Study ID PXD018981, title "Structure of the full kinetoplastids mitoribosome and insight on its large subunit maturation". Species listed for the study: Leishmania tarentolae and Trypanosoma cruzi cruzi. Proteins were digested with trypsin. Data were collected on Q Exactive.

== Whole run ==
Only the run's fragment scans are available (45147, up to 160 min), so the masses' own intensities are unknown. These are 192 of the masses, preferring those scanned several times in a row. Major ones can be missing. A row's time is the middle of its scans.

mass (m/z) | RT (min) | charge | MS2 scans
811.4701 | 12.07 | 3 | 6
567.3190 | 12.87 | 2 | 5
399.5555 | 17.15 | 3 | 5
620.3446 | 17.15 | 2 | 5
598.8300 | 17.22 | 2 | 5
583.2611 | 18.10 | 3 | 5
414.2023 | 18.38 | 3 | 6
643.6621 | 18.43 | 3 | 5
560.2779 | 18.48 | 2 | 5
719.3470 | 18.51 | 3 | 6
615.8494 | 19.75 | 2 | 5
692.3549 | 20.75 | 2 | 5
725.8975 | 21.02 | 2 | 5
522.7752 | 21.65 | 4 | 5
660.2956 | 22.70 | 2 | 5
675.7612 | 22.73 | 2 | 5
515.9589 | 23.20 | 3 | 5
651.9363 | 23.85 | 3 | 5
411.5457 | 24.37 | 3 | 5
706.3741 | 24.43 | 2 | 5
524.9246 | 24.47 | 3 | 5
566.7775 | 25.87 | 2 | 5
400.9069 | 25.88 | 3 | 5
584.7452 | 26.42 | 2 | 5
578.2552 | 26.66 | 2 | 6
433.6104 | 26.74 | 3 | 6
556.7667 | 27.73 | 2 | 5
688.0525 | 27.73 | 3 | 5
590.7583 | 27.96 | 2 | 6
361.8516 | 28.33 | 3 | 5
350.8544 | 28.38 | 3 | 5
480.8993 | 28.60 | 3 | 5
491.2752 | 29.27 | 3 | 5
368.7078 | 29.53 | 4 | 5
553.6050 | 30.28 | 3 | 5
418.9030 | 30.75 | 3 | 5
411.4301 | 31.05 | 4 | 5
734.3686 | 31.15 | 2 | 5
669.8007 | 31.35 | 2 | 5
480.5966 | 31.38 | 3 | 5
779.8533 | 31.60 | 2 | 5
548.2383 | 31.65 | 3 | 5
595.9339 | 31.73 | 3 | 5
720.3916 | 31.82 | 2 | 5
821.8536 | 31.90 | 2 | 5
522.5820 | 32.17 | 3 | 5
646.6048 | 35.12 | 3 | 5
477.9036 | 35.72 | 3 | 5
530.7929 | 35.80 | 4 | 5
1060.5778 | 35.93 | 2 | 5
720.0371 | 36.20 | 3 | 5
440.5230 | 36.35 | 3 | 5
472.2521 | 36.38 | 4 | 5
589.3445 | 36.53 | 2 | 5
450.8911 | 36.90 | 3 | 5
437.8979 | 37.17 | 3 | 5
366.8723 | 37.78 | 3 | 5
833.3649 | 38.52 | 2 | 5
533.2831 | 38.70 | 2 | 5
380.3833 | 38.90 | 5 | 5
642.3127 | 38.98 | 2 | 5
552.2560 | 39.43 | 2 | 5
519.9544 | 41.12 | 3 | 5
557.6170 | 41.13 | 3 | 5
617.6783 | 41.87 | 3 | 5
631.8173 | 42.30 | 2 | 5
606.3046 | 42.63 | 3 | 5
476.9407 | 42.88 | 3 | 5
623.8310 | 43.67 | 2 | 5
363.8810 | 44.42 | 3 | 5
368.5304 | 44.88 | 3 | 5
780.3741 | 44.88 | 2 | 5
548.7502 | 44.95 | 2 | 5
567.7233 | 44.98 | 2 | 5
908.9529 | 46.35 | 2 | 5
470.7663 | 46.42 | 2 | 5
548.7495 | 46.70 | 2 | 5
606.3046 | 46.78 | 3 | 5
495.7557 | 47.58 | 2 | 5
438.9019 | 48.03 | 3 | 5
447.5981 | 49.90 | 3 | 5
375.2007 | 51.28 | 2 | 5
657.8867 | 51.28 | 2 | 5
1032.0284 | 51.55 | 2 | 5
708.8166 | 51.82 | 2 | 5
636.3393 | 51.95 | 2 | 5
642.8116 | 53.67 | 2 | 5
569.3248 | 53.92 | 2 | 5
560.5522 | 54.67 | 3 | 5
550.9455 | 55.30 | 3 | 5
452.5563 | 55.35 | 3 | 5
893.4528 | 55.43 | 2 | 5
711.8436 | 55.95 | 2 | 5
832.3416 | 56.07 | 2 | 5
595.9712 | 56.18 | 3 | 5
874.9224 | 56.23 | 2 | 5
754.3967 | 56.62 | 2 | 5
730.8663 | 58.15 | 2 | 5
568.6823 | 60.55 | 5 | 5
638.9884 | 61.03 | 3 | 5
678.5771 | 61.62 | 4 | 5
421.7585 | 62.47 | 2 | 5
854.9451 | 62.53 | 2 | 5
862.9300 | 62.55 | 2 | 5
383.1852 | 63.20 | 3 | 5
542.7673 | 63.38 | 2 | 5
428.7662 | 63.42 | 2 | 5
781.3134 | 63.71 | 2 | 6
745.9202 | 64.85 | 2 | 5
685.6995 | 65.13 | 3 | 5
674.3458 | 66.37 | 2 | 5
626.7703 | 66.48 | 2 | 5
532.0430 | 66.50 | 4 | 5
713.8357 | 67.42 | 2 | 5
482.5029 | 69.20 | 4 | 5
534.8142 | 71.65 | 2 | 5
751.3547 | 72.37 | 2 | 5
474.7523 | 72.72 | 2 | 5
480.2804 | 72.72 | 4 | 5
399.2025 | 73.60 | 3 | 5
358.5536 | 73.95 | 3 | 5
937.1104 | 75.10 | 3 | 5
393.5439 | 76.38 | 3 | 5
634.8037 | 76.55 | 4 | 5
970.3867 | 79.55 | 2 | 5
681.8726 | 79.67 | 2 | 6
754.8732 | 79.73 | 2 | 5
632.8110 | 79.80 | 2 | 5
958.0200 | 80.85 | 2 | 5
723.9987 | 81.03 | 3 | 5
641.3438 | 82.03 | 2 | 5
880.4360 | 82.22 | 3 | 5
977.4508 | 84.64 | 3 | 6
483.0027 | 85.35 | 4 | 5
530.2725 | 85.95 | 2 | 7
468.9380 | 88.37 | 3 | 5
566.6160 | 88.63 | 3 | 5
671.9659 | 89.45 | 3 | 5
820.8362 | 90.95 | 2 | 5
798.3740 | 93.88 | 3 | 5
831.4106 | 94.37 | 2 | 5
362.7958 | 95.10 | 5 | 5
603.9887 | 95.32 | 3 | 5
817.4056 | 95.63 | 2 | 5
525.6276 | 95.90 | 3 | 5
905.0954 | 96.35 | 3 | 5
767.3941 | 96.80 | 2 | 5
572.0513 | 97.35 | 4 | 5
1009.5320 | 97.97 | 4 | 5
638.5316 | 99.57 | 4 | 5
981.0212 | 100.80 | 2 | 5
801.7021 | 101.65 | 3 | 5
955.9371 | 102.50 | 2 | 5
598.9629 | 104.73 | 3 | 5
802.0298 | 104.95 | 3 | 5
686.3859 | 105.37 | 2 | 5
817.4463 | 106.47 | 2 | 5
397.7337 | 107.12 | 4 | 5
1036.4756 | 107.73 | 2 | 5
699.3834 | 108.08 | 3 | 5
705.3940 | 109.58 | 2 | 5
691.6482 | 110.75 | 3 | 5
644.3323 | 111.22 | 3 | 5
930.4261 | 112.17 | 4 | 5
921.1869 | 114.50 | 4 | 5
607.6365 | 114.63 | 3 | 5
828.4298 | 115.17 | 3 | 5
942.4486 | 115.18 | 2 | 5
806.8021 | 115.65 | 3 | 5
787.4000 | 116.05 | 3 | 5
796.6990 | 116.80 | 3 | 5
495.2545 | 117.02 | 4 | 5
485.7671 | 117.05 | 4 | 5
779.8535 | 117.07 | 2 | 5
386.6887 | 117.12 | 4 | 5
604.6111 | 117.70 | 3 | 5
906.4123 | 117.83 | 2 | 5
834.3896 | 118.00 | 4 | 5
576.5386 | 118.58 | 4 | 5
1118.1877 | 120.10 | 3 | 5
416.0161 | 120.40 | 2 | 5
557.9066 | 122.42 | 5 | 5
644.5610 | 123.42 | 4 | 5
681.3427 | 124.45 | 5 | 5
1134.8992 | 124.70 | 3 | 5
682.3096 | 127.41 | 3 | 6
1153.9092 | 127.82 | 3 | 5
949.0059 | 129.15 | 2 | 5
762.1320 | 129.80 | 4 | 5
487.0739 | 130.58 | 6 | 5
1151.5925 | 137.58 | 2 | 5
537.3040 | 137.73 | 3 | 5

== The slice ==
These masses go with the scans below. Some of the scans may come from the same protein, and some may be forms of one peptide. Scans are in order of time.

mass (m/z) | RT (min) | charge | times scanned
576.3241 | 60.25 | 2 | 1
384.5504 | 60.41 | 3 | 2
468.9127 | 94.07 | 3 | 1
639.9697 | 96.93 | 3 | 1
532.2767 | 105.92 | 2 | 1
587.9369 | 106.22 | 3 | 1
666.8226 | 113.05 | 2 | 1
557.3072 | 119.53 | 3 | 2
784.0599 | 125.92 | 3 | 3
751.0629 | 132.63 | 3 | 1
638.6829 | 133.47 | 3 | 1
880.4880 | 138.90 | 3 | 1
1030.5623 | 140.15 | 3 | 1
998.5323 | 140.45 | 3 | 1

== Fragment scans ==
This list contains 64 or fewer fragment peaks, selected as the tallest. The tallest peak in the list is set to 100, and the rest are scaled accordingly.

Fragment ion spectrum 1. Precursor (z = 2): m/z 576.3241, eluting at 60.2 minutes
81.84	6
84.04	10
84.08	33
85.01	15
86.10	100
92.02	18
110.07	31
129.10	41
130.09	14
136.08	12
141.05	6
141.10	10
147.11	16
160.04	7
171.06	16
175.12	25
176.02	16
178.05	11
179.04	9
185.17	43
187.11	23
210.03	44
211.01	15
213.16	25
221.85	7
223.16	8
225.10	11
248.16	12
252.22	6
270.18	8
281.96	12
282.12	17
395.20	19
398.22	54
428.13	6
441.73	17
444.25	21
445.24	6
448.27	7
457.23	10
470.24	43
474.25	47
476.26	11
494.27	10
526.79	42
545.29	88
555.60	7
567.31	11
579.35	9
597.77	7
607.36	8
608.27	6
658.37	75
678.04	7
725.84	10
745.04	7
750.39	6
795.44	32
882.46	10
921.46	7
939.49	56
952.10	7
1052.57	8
Best candidate: VLGSHLAPMAR (99%)
From: Putative mitochondrial RNA binding complex 1 subunit (C3747_33g250, A0A2V2X415, Trypanosoma cruzi)
Peak labels:
y1+ +R: 175.12
y4+ +PMA: 474.25
y5+ +A: 545.29
y6+ +L: 658.37
y7+ +H: 795.44
y7++: 398.22
y8+ +S: 882.46
y8++: 441.73
y9+ +G: 939.49
y9++: 470.24
y10+ +L: 1052.57
y10++: 526.79
b2+ +VL: 213.16
b3+ +G: 270.18
b5+ +SH: 494.27
b6+ +L: 607.36
y4-NH3+: 457.23
y9-H2O+: 921.46
b5-H2O+: 476.26
a2+: 185.17
prec-H2O++: 567.31
internal SH: 225.10
internal GSH: 282.12
internal LGSH: 395.20
imm(L/I): 86.10
imm(H): 110.07

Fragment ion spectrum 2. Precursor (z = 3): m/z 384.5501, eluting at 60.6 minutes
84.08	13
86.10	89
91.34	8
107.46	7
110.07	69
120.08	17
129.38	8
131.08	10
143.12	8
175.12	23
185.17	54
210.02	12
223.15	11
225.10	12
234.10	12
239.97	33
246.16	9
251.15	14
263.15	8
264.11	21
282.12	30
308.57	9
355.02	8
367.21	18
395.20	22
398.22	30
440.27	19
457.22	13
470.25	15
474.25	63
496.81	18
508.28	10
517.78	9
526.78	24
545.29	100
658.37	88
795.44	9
Same neutral mass as scan 1, in a different charge state and at about the same time. Shared peaks include that scan's y1+, y4+, y5+, y6+, y7+, y7++, y9++ and y10++.
Best candidate: VLGSHLAPMAR (99%)
From: Putative mitochondrial RNA binding complex 1 subunit (C3747_33g250, A0A2V2X415, Trypanosoma cruzi)
Peak labels:
y1+ +R: 175.12
y2+ +A: 246.16
y4+ +PM: 474.25
y5+ +A: 545.29
y6+ +L: 658.37
y7+ +H: 795.44
y7++: 398.22
y9++ +GS: 470.25
y10++ +L: 526.78
y4-NH3+: 457.22
y10-H2O++: 517.78
a2+: 185.17
internal HL-CO: 223.15
internal SH: 225.10
internal HL: 251.15
internal GSH-H2O: 264.11
internal GSH: 282.12
internal LGSH: 395.20
imm(L/I): 86.10
imm(H): 110.07

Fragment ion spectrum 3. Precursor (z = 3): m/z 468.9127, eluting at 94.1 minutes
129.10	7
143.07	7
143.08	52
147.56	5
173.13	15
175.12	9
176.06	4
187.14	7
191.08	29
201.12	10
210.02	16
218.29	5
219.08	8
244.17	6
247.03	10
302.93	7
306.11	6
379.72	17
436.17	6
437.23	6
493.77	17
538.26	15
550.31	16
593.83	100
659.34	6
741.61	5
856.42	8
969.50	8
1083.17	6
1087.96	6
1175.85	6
Best candidate: SMSLLDIERANR (99%)
From: Putative mitochondrial RNA binding complex 1 subunit (C3747_33g250, A0A2V2X415, Trypanosoma cruzi)
Peak labels:
y1+ +R: 175.12
y6++: 379.72
y7++ +D: 437.23
y8++ +L: 493.77
y9++ +L: 550.31
y10++ +S: 593.83
y11++ +M: 659.34
b2+ +SM: 219.08
b3+ +S: 306.11
y7-NH3+: 856.42
y8-NH3+: 969.50
a2+: 191.08
internal SL-CO: 173.13
internal SL: 201.12

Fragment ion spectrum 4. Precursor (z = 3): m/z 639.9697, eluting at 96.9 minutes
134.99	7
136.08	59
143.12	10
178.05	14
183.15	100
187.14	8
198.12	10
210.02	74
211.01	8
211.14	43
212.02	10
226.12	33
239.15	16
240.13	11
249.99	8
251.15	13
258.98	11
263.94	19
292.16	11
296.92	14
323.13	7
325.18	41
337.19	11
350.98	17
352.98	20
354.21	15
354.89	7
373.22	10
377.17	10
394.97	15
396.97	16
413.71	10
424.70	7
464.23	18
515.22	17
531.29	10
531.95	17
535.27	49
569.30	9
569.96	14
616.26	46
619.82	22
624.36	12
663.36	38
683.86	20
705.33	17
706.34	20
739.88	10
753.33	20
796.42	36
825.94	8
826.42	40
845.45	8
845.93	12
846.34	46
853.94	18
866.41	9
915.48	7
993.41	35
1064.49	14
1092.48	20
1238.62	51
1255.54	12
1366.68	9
Best candidate: RLGC(cam)EDDFVYKAMASR (90%)
From: Putative mitochondrial RNA binding complex 1 subunit (C3747_33g250, A0A2V2X415, Trypanosoma cruzi)
Peak labels:
y4+: 464.23
y5+ +A: 535.27
y6+ +K: 663.36
y7+ +Y: 826.42
y7++: 413.71
b7+: 846.34
b8+ +F: 993.41
b9+ +V: 1092.48
b10+ +Y: 1255.54
a9+: 1064.49
imm(Y): 136.08

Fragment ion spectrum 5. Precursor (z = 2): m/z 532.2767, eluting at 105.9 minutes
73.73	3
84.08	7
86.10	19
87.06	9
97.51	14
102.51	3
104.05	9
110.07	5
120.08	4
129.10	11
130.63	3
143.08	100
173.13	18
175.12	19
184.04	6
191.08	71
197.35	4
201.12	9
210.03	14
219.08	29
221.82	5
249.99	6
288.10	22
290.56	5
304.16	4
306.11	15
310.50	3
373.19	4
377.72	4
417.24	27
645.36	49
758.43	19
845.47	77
Relative to scan 3, this peptide measures about 341.18 Da lighter. Recurring here: scan 3's b2+, b3+ and y1+.
Best candidate: SMSLLDIER (99%)
From: Putative mitochondrial RNA binding complex 1 subunit (C3747_33g250, A0A2V2X415, Trypanosoma cruzi)
Peak labels:
y1+ +R: 175.12
y2+ +E: 304.16
y3+ +I: 417.24
y5+ +LD: 645.36
y7+ +SL: 845.47
b2+ +SM: 219.08
b3+ +S: 306.11
b3-H2O+: 288.10
a2+: 191.08
internal SL-CO: 173.13
internal SL: 201.12
imm(L/I): 86.10
imm(M): 104.05

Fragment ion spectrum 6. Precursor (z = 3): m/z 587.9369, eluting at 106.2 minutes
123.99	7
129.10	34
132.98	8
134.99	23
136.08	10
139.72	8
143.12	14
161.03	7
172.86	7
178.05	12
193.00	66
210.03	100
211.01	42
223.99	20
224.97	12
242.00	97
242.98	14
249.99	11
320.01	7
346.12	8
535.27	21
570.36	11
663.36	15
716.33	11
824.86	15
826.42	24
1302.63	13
Relative to scan 4, the neutral mass is about 156.10 Da lighter. Shared peaks include that scan's y5+, y6+ and y7+.
Best candidate: LGC(cam)EDDFVYKAMASR (90%)
From: Putative mitochondrial RNA binding complex 1 subunit (C3747_33g250, A0A2V2X415, Trypanosoma cruzi)
Peak labels:
y5+: 535.27
y6+ +K: 663.36
y7+ +Y: 826.42
y11+: 1302.63
y12++ +E: 716.33
y14++ +GC(cam): 824.86
a2+: 143.12
imm(Y): 136.08

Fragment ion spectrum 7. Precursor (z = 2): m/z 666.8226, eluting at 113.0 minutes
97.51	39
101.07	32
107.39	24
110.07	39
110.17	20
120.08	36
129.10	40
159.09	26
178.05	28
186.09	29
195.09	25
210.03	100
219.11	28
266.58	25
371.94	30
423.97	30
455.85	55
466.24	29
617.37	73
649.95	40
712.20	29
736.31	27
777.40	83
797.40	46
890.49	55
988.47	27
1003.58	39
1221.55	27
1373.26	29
Best candidate: no peptide assigned

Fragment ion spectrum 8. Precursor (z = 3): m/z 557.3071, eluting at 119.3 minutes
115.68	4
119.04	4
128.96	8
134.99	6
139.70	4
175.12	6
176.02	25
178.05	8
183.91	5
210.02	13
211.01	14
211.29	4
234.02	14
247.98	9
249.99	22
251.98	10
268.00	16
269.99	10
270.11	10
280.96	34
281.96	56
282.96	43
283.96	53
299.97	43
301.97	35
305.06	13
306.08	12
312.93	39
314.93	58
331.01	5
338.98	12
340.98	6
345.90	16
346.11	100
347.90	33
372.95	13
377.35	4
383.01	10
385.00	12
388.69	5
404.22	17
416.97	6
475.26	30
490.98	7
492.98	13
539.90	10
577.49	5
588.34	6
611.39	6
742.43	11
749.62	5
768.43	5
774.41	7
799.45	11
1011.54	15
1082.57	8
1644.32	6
Best candidate: LRLDLMGPDALAGATR (90%)
From: Putative mitochondrial RNA binding complex 1 subunit (C3747_33g250, A0A2V2X415, Trypanosoma cruzi)
Peak labels:
y1+ +R: 175.12
y4+ +GAT: 404.22
y5+ +A: 475.26
y6+ +L: 588.34
y8+ +DA: 774.41
b5+: 611.39
b6+ +M: 742.43
b7+ +G: 799.45
b9+ +PD: 1011.54
b10+ +A: 1082.57

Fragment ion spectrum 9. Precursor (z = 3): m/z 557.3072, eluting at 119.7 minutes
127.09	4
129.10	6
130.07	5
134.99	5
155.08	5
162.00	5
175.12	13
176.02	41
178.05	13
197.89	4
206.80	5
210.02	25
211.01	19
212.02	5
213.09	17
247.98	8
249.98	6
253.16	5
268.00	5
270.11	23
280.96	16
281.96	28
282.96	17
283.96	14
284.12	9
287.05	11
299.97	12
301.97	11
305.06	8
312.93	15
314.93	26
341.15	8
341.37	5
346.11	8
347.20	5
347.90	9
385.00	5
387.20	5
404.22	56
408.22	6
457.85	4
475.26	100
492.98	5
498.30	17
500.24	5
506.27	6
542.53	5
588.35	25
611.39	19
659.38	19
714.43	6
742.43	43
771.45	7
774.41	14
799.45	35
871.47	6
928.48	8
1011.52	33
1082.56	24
The same precursor as scan 8 and at about the same time. The peaks in common include that scan's b7+, b9+, b10+, y1+, y4+, y5+, y6+ and y8+.
Best candidate: LRLDLMGPDALAGATR (99%)
From: Putative mitochondrial RNA binding complex 1 subunit (C3747_33g250, A0A2V2X415, Trypanosoma cruzi)
Peak labels:
y1+ +R: 175.12
y3+ +AT: 347.20
y4+ +G: 404.22
y5+ +A: 475.26
y6+ +L: 588.35
y7+ +A: 659.38
y8+ +D: 774.41
y9+ +P: 871.47
y10+ +G: 928.48
b4+: 498.30
b5+ +L: 611.39
b6+ +M: 742.43
b7+ +G: 799.45
b9+ +PD: 1011.52
b9++: 506.27
b10+ +A: 1082.56
y4-NH3+: 387.20
b2-NH3+: 253.16
b2-NH3++: 127.09
a6+: 714.43
a7+: 771.45
internal GP: 155.08
internal PD: 213.09
internal GPD: 270.11
internal PDA: 284.12
internal GPDA: 341.15

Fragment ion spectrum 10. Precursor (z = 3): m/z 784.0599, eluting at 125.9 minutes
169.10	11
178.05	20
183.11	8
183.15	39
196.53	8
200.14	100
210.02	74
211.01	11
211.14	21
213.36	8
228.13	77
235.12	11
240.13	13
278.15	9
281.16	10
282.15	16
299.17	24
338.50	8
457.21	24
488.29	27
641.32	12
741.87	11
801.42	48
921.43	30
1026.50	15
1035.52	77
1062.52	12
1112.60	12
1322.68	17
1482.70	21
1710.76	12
Best candidate: NIAPIMDIC(cam)STVPHPSEPLMK (90%)
From: Putative mitochondrial RNA binding complex 1 subunit (C3747_33g250, A0A2V2X415, Trypanosoma cruzi)
Peak labels:
y2+ +MK: 278.15
y4+ +PL: 488.29
y7+ +PSE: 801.42
y9+ +PH: 1035.52
y12+ +STV: 1322.68
y13+ +C(cam): 1482.70
y16++ +MDI: 921.43
y18++ +PI: 1026.50
b2+ +NI: 228.13
b3+ +A: 299.17
b3-H2O+: 281.16
b3-NH3+: 282.15
a2+: 200.14
internal AP: 169.10
internal PI-CO: 183.15
internal PI: 211.14
internal PH: 235.12
internal PIMD: 457.21

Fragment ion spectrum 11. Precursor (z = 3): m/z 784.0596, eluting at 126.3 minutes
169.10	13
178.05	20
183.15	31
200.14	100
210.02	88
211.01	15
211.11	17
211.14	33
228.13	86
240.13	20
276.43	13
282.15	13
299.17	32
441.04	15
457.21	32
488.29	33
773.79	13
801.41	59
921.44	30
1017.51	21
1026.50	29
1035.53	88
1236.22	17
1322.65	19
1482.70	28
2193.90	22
The same precursor as scan 10 and at about the same time. The peaks in common include that scan's b3+, y4+, y7+, y9+, y12+, y13+, y16++ and y18++.
Best candidate: NIAPIMDIC(cam)STVPHPSEPLMK (90%)
From: Putative mitochondrial RNA binding complex 1 subunit (C3747_33g250, A0A2V2X415, Trypanosoma cruzi)
Peak labels:
y4+: 488.29
y7+ +PSE: 801.41
y9+ +PH: 1035.53
y12+ +STV: 1322.65
y13+ +C(cam): 1482.70
y16++ +MDI: 921.44
y18++ +PI: 1026.50
b2+ +NI: 228.13
b3+ +A: 299.17
y9-H2O+: 1017.51
b2-NH3+: 211.11
b3-NH3+: 282.15
a2+: 200.14
internal AP: 169.10
internal PI-CO: 183.15
internal PI: 211.14
internal PIMD: 457.21

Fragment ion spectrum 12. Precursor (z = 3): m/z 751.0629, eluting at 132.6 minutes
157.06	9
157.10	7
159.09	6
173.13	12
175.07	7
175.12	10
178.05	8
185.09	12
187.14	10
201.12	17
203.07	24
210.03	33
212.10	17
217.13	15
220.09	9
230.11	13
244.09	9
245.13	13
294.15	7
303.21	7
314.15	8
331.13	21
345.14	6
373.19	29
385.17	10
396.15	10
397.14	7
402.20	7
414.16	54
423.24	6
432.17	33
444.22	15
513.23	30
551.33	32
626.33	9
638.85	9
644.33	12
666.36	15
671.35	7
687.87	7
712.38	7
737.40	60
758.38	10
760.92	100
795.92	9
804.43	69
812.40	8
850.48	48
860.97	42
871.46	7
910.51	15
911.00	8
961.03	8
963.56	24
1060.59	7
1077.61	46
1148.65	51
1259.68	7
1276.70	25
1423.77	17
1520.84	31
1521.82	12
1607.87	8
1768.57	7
Best candidate: SDQTVLSPFQANLIADTFRK (99%)
From: Putative mitochondrial RNA binding complex 1 subunit (C3747_33g250, A0A2V2X415, Trypanosoma cruzi)
Peak labels:
y2+ +RK: 303.21
y4+ +TF: 551.33
y5+ +D: 666.36
y6+ +A: 737.40
y7+ +I: 850.48
y8+ +L: 963.56
y9+ +N: 1077.61
y10+ +A: 1148.65
y11+ +Q: 1276.70
y11++: 638.85
y12+ +F: 1423.77
y12++: 712.38
y13+ +P: 1520.84
y13++: 760.92
y14+ +S: 1607.87
y14++: 804.43
y15++ +L: 860.97
y16++ +V: 910.51
y17++ +T: 961.03
b2+ +SD: 203.07
b3+ +Q: 331.13
b4+ +T: 432.17
b6+ +VL: 644.33
y3-NH3++: 217.13
y9-NH3+: 1060.59
y11-NH3+: 1259.68
y14-NH3++: 795.92
b4-H2O+: 414.16
b5-H2O+: 513.23
a2+: 175.07
internal SP-CO: 157.10
internal TV-CO: 173.13
internal SP: 185.09
internal TV: 201.12
internal QT-H2O: 212.10
internal QT: 230.11
internal DQ: 244.09
internal PF: 245.13
internal QAN: 314.15
internal DQT: 345.14
internal PFQ: 373.19
internal PFQA: 444.22
internal PFQANL: 671.35

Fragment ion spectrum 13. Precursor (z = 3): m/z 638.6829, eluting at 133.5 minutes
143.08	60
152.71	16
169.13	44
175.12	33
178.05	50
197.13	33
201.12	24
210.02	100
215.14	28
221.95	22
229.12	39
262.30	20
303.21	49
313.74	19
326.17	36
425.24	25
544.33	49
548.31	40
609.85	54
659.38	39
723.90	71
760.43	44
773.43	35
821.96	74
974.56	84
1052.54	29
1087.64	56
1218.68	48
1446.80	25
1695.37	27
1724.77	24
Best candidate: AAEPVEVMLTLTQLDKR (99%)
From: Putative cytoskeleton-associated protein CAP5.5 (C3747_81g57, A0A2V2WKS6, Trypanosoma cruzi)
Peak labels:
y1+ +R: 175.12
y2+ +K: 303.21
y5+ +QLD: 659.38
y6+ +T: 760.43
y8+ +TL: 974.56
y9+ +L: 1087.64
y9++: 544.33
y10+ +M: 1218.68
y10++: 609.85
y12+ +EV: 1446.80
y12++: 723.90
y13++ +V: 773.43
y14++ +P: 821.96
y14+++: 548.31
b2+ +AA: 143.08
internal PV-CO: 169.13
internal PV: 197.13
internal VE-CO: 201.12
internal LT: 215.14
internal VE: 229.12
internal EPV: 326.17
internal PVEV: 425.24

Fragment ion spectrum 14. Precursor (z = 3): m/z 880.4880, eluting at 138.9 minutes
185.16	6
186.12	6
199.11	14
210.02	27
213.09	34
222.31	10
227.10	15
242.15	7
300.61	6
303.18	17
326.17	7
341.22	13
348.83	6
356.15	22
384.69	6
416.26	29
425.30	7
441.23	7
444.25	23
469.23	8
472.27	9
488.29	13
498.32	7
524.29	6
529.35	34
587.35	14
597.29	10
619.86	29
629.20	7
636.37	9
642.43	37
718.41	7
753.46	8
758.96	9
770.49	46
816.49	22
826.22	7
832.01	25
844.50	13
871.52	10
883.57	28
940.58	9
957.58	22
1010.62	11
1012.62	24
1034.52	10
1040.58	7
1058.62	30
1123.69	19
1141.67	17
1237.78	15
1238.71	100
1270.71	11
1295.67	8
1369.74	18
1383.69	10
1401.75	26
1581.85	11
Best candidate: VLQFVKEITPDMPEELQILLQR (99%)
From: Putative mitochondrial RNA binding complex 1 subunit (C3747_33g250, A0A2V2X415, Trypanosoma cruzi)
Peak labels:
y2+ +QR: 303.18
y3+ +L: 416.26
y4+ +L: 529.35
y5+ +I: 642.43
y6+ +Q: 770.49
y7+ +L: 883.57
y8+ +E: 1012.62
y9+ +E: 1141.67
y10+ +P: 1238.71
y10++: 619.86
y11+ +M: 1369.74
y13+ +PD: 1581.85
b3+ +VLQ: 341.22
b4+ +F: 488.29
b5+ +V: 587.35
b7+ +KE: 844.50
b8+ +I: 957.58
b9+ +T: 1058.62
b11+ +PD: 1270.71
b12+ +M: 1401.75
y6-NH3+: 753.46
a2+: 185.16
internal TP: 199.11
internal PD: 213.09
internal PE: 227.10
internal LQ: 242.15
internal PEE: 356.15
internal EITP: 441.23
internal PEEL: 469.23
internal KEIT: 472.27
internal PEELQ: 597.29

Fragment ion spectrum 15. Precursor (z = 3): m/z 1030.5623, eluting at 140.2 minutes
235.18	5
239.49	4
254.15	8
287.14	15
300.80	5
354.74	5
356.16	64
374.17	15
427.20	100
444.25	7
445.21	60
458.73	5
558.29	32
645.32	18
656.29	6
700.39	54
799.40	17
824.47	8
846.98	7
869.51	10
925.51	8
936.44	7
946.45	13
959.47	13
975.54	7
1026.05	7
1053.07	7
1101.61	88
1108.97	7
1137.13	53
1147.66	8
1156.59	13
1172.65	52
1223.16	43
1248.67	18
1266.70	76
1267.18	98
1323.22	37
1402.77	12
Best candidate: (ac)-MLSALSTAAPAAIASAVATRPAPLDHIFQR (90%)
From: Putative mitochondrial RNA binding complex 1 subunit (C3747_33g250, A0A2V2X415, Trypanosoma cruzi)
Peak labels:
y5+: 700.39
y17++: 925.51
y20++ +AAI: 1053.07
y21++ +P: 1101.61
y22++ +A: 1137.13
y23++ +A: 1172.65
y24++ +T: 1223.16
y25++ +S: 1266.70
y26++ +L: 1323.22
b2+ +(ac)-ML: 287.14
b3+ +S: 374.17
b4+ +A: 445.21
b5+ +L: 558.29
b6+ +S: 645.32
b3-H2O+: 356.16
b4-H2O+: 427.20
b8-H2O+: 799.40

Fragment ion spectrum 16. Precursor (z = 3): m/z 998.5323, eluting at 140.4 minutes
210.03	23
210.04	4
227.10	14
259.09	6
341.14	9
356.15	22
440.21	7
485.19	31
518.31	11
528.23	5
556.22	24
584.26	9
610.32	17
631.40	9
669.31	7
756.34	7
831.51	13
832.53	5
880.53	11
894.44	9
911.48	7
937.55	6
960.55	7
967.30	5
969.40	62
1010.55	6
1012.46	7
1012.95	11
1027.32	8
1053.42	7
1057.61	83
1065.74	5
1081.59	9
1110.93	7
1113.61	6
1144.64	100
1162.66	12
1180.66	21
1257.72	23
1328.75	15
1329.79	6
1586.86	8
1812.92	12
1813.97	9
Best candidate: VGIISTPNEVAVPEEEAISPESLIMVLR at M+1 (90%)
From: Putative mitochondrial RNA binding complex 1 subunit (C3747_33g250, A0A2V2X415, Trypanosoma cruzi)
Peak labels:
y4+: 518.31
y5+ +I: 631.40
y7+ +SL: 831.51
y8+ +E: 960.55
y9+ +P: 1057.61
y10+ +S: 1144.64
y11+ +I: 1257.72
y12+ +A: 1328.75
y14+ +EE: 1586.86
y16+ +PE: 1812.92
b9+: 911.48
b10+ +V: 1010.55
b11+ +A: 1081.59
b12+ +V: 1180.66
b12-H2O+: 1162.66
internal PE: 227.10
internal EE: 259.09
internal PNE: 341.14
internal PEE: 356.15
internal PNEV: 440.21
internal PEEE: 485.19
internal PEEEA: 556.22
internal PNEVAV: 610.32
internal PEEEAI: 669.31

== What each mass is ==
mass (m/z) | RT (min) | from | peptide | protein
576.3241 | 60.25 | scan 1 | VLGSHLAPMAR | Putative mitochondrial RNA binding complex 1 subunit (A0A2V2X415)
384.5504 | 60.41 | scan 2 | VLGSHLAPMAR | Putative mitochondrial RNA binding complex 1 subunit (A0A2V2X415)
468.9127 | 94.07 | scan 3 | SMSLLDIERANR | Putative mitochondrial RNA binding complex 1 subunit (A0A2V2X415)
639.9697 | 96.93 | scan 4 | RLGC(cam)EDDFVYKAMASR | Putative mitochondrial RNA binding complex 1 subunit (A0A2V2X415)
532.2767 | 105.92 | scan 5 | SMSLLDIER | Putative mitochondrial RNA binding complex 1 subunit (A0A2V2X415)
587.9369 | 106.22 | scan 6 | LGC(cam)EDDFVYKAMASR | Putative mitochondrial RNA binding complex 1 subunit (A0A2V2X415)
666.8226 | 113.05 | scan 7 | unassigned | -
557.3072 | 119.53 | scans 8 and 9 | LRLDLMGPDALAGATR | Putative mitochondrial RNA binding complex 1 subunit (A0A2V2X415)
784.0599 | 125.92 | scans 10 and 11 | NIAPIMDIC(cam)STVPHPSEPLMK | Putative mitochondrial RNA binding complex 1 subunit (A0A2V2X415)
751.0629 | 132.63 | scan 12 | SDQTVLSPFQANLIADTFRK | Putative mitochondrial RNA binding complex 1 subunit (A0A2V2X415)
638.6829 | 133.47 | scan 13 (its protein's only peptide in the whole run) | AAEPVEVMLTLTQLDKR | Putative cytoskeleton-associated protein CAP5.5 (A0A2V2WKS6) (rests on one peptide)
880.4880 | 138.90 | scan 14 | VLQFVKEITPDMPEELQILLQR | Putative mitochondrial RNA binding complex 1 subunit (A0A2V2X415)
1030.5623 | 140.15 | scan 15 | (ac)-MLSALSTAAPAAIASAVATRPAPLDHIFQR | Putative mitochondrial RNA binding complex 1 subunit (A0A2V2X415)
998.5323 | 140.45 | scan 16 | VGIISTPNEVAVPEEEAISPESLIMVLR at M+1 | Putative mitochondrial RNA binding complex 1 subunit (A0A2V2X415)

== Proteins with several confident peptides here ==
- Scans 1, 2, 3, 4, 5, 6, 8, 9, 10, 11, 12, 14, 15 and 16: 11 peptides of Putative mitochondrial RNA binding complex 1 subunit (C3747_33g250, A0A2V2X415, Trypanosoma cruzi). These scans cover residues 1-30, 75-122, 338-358, 404-419, 470-492 and 496-533 of its 545 residues.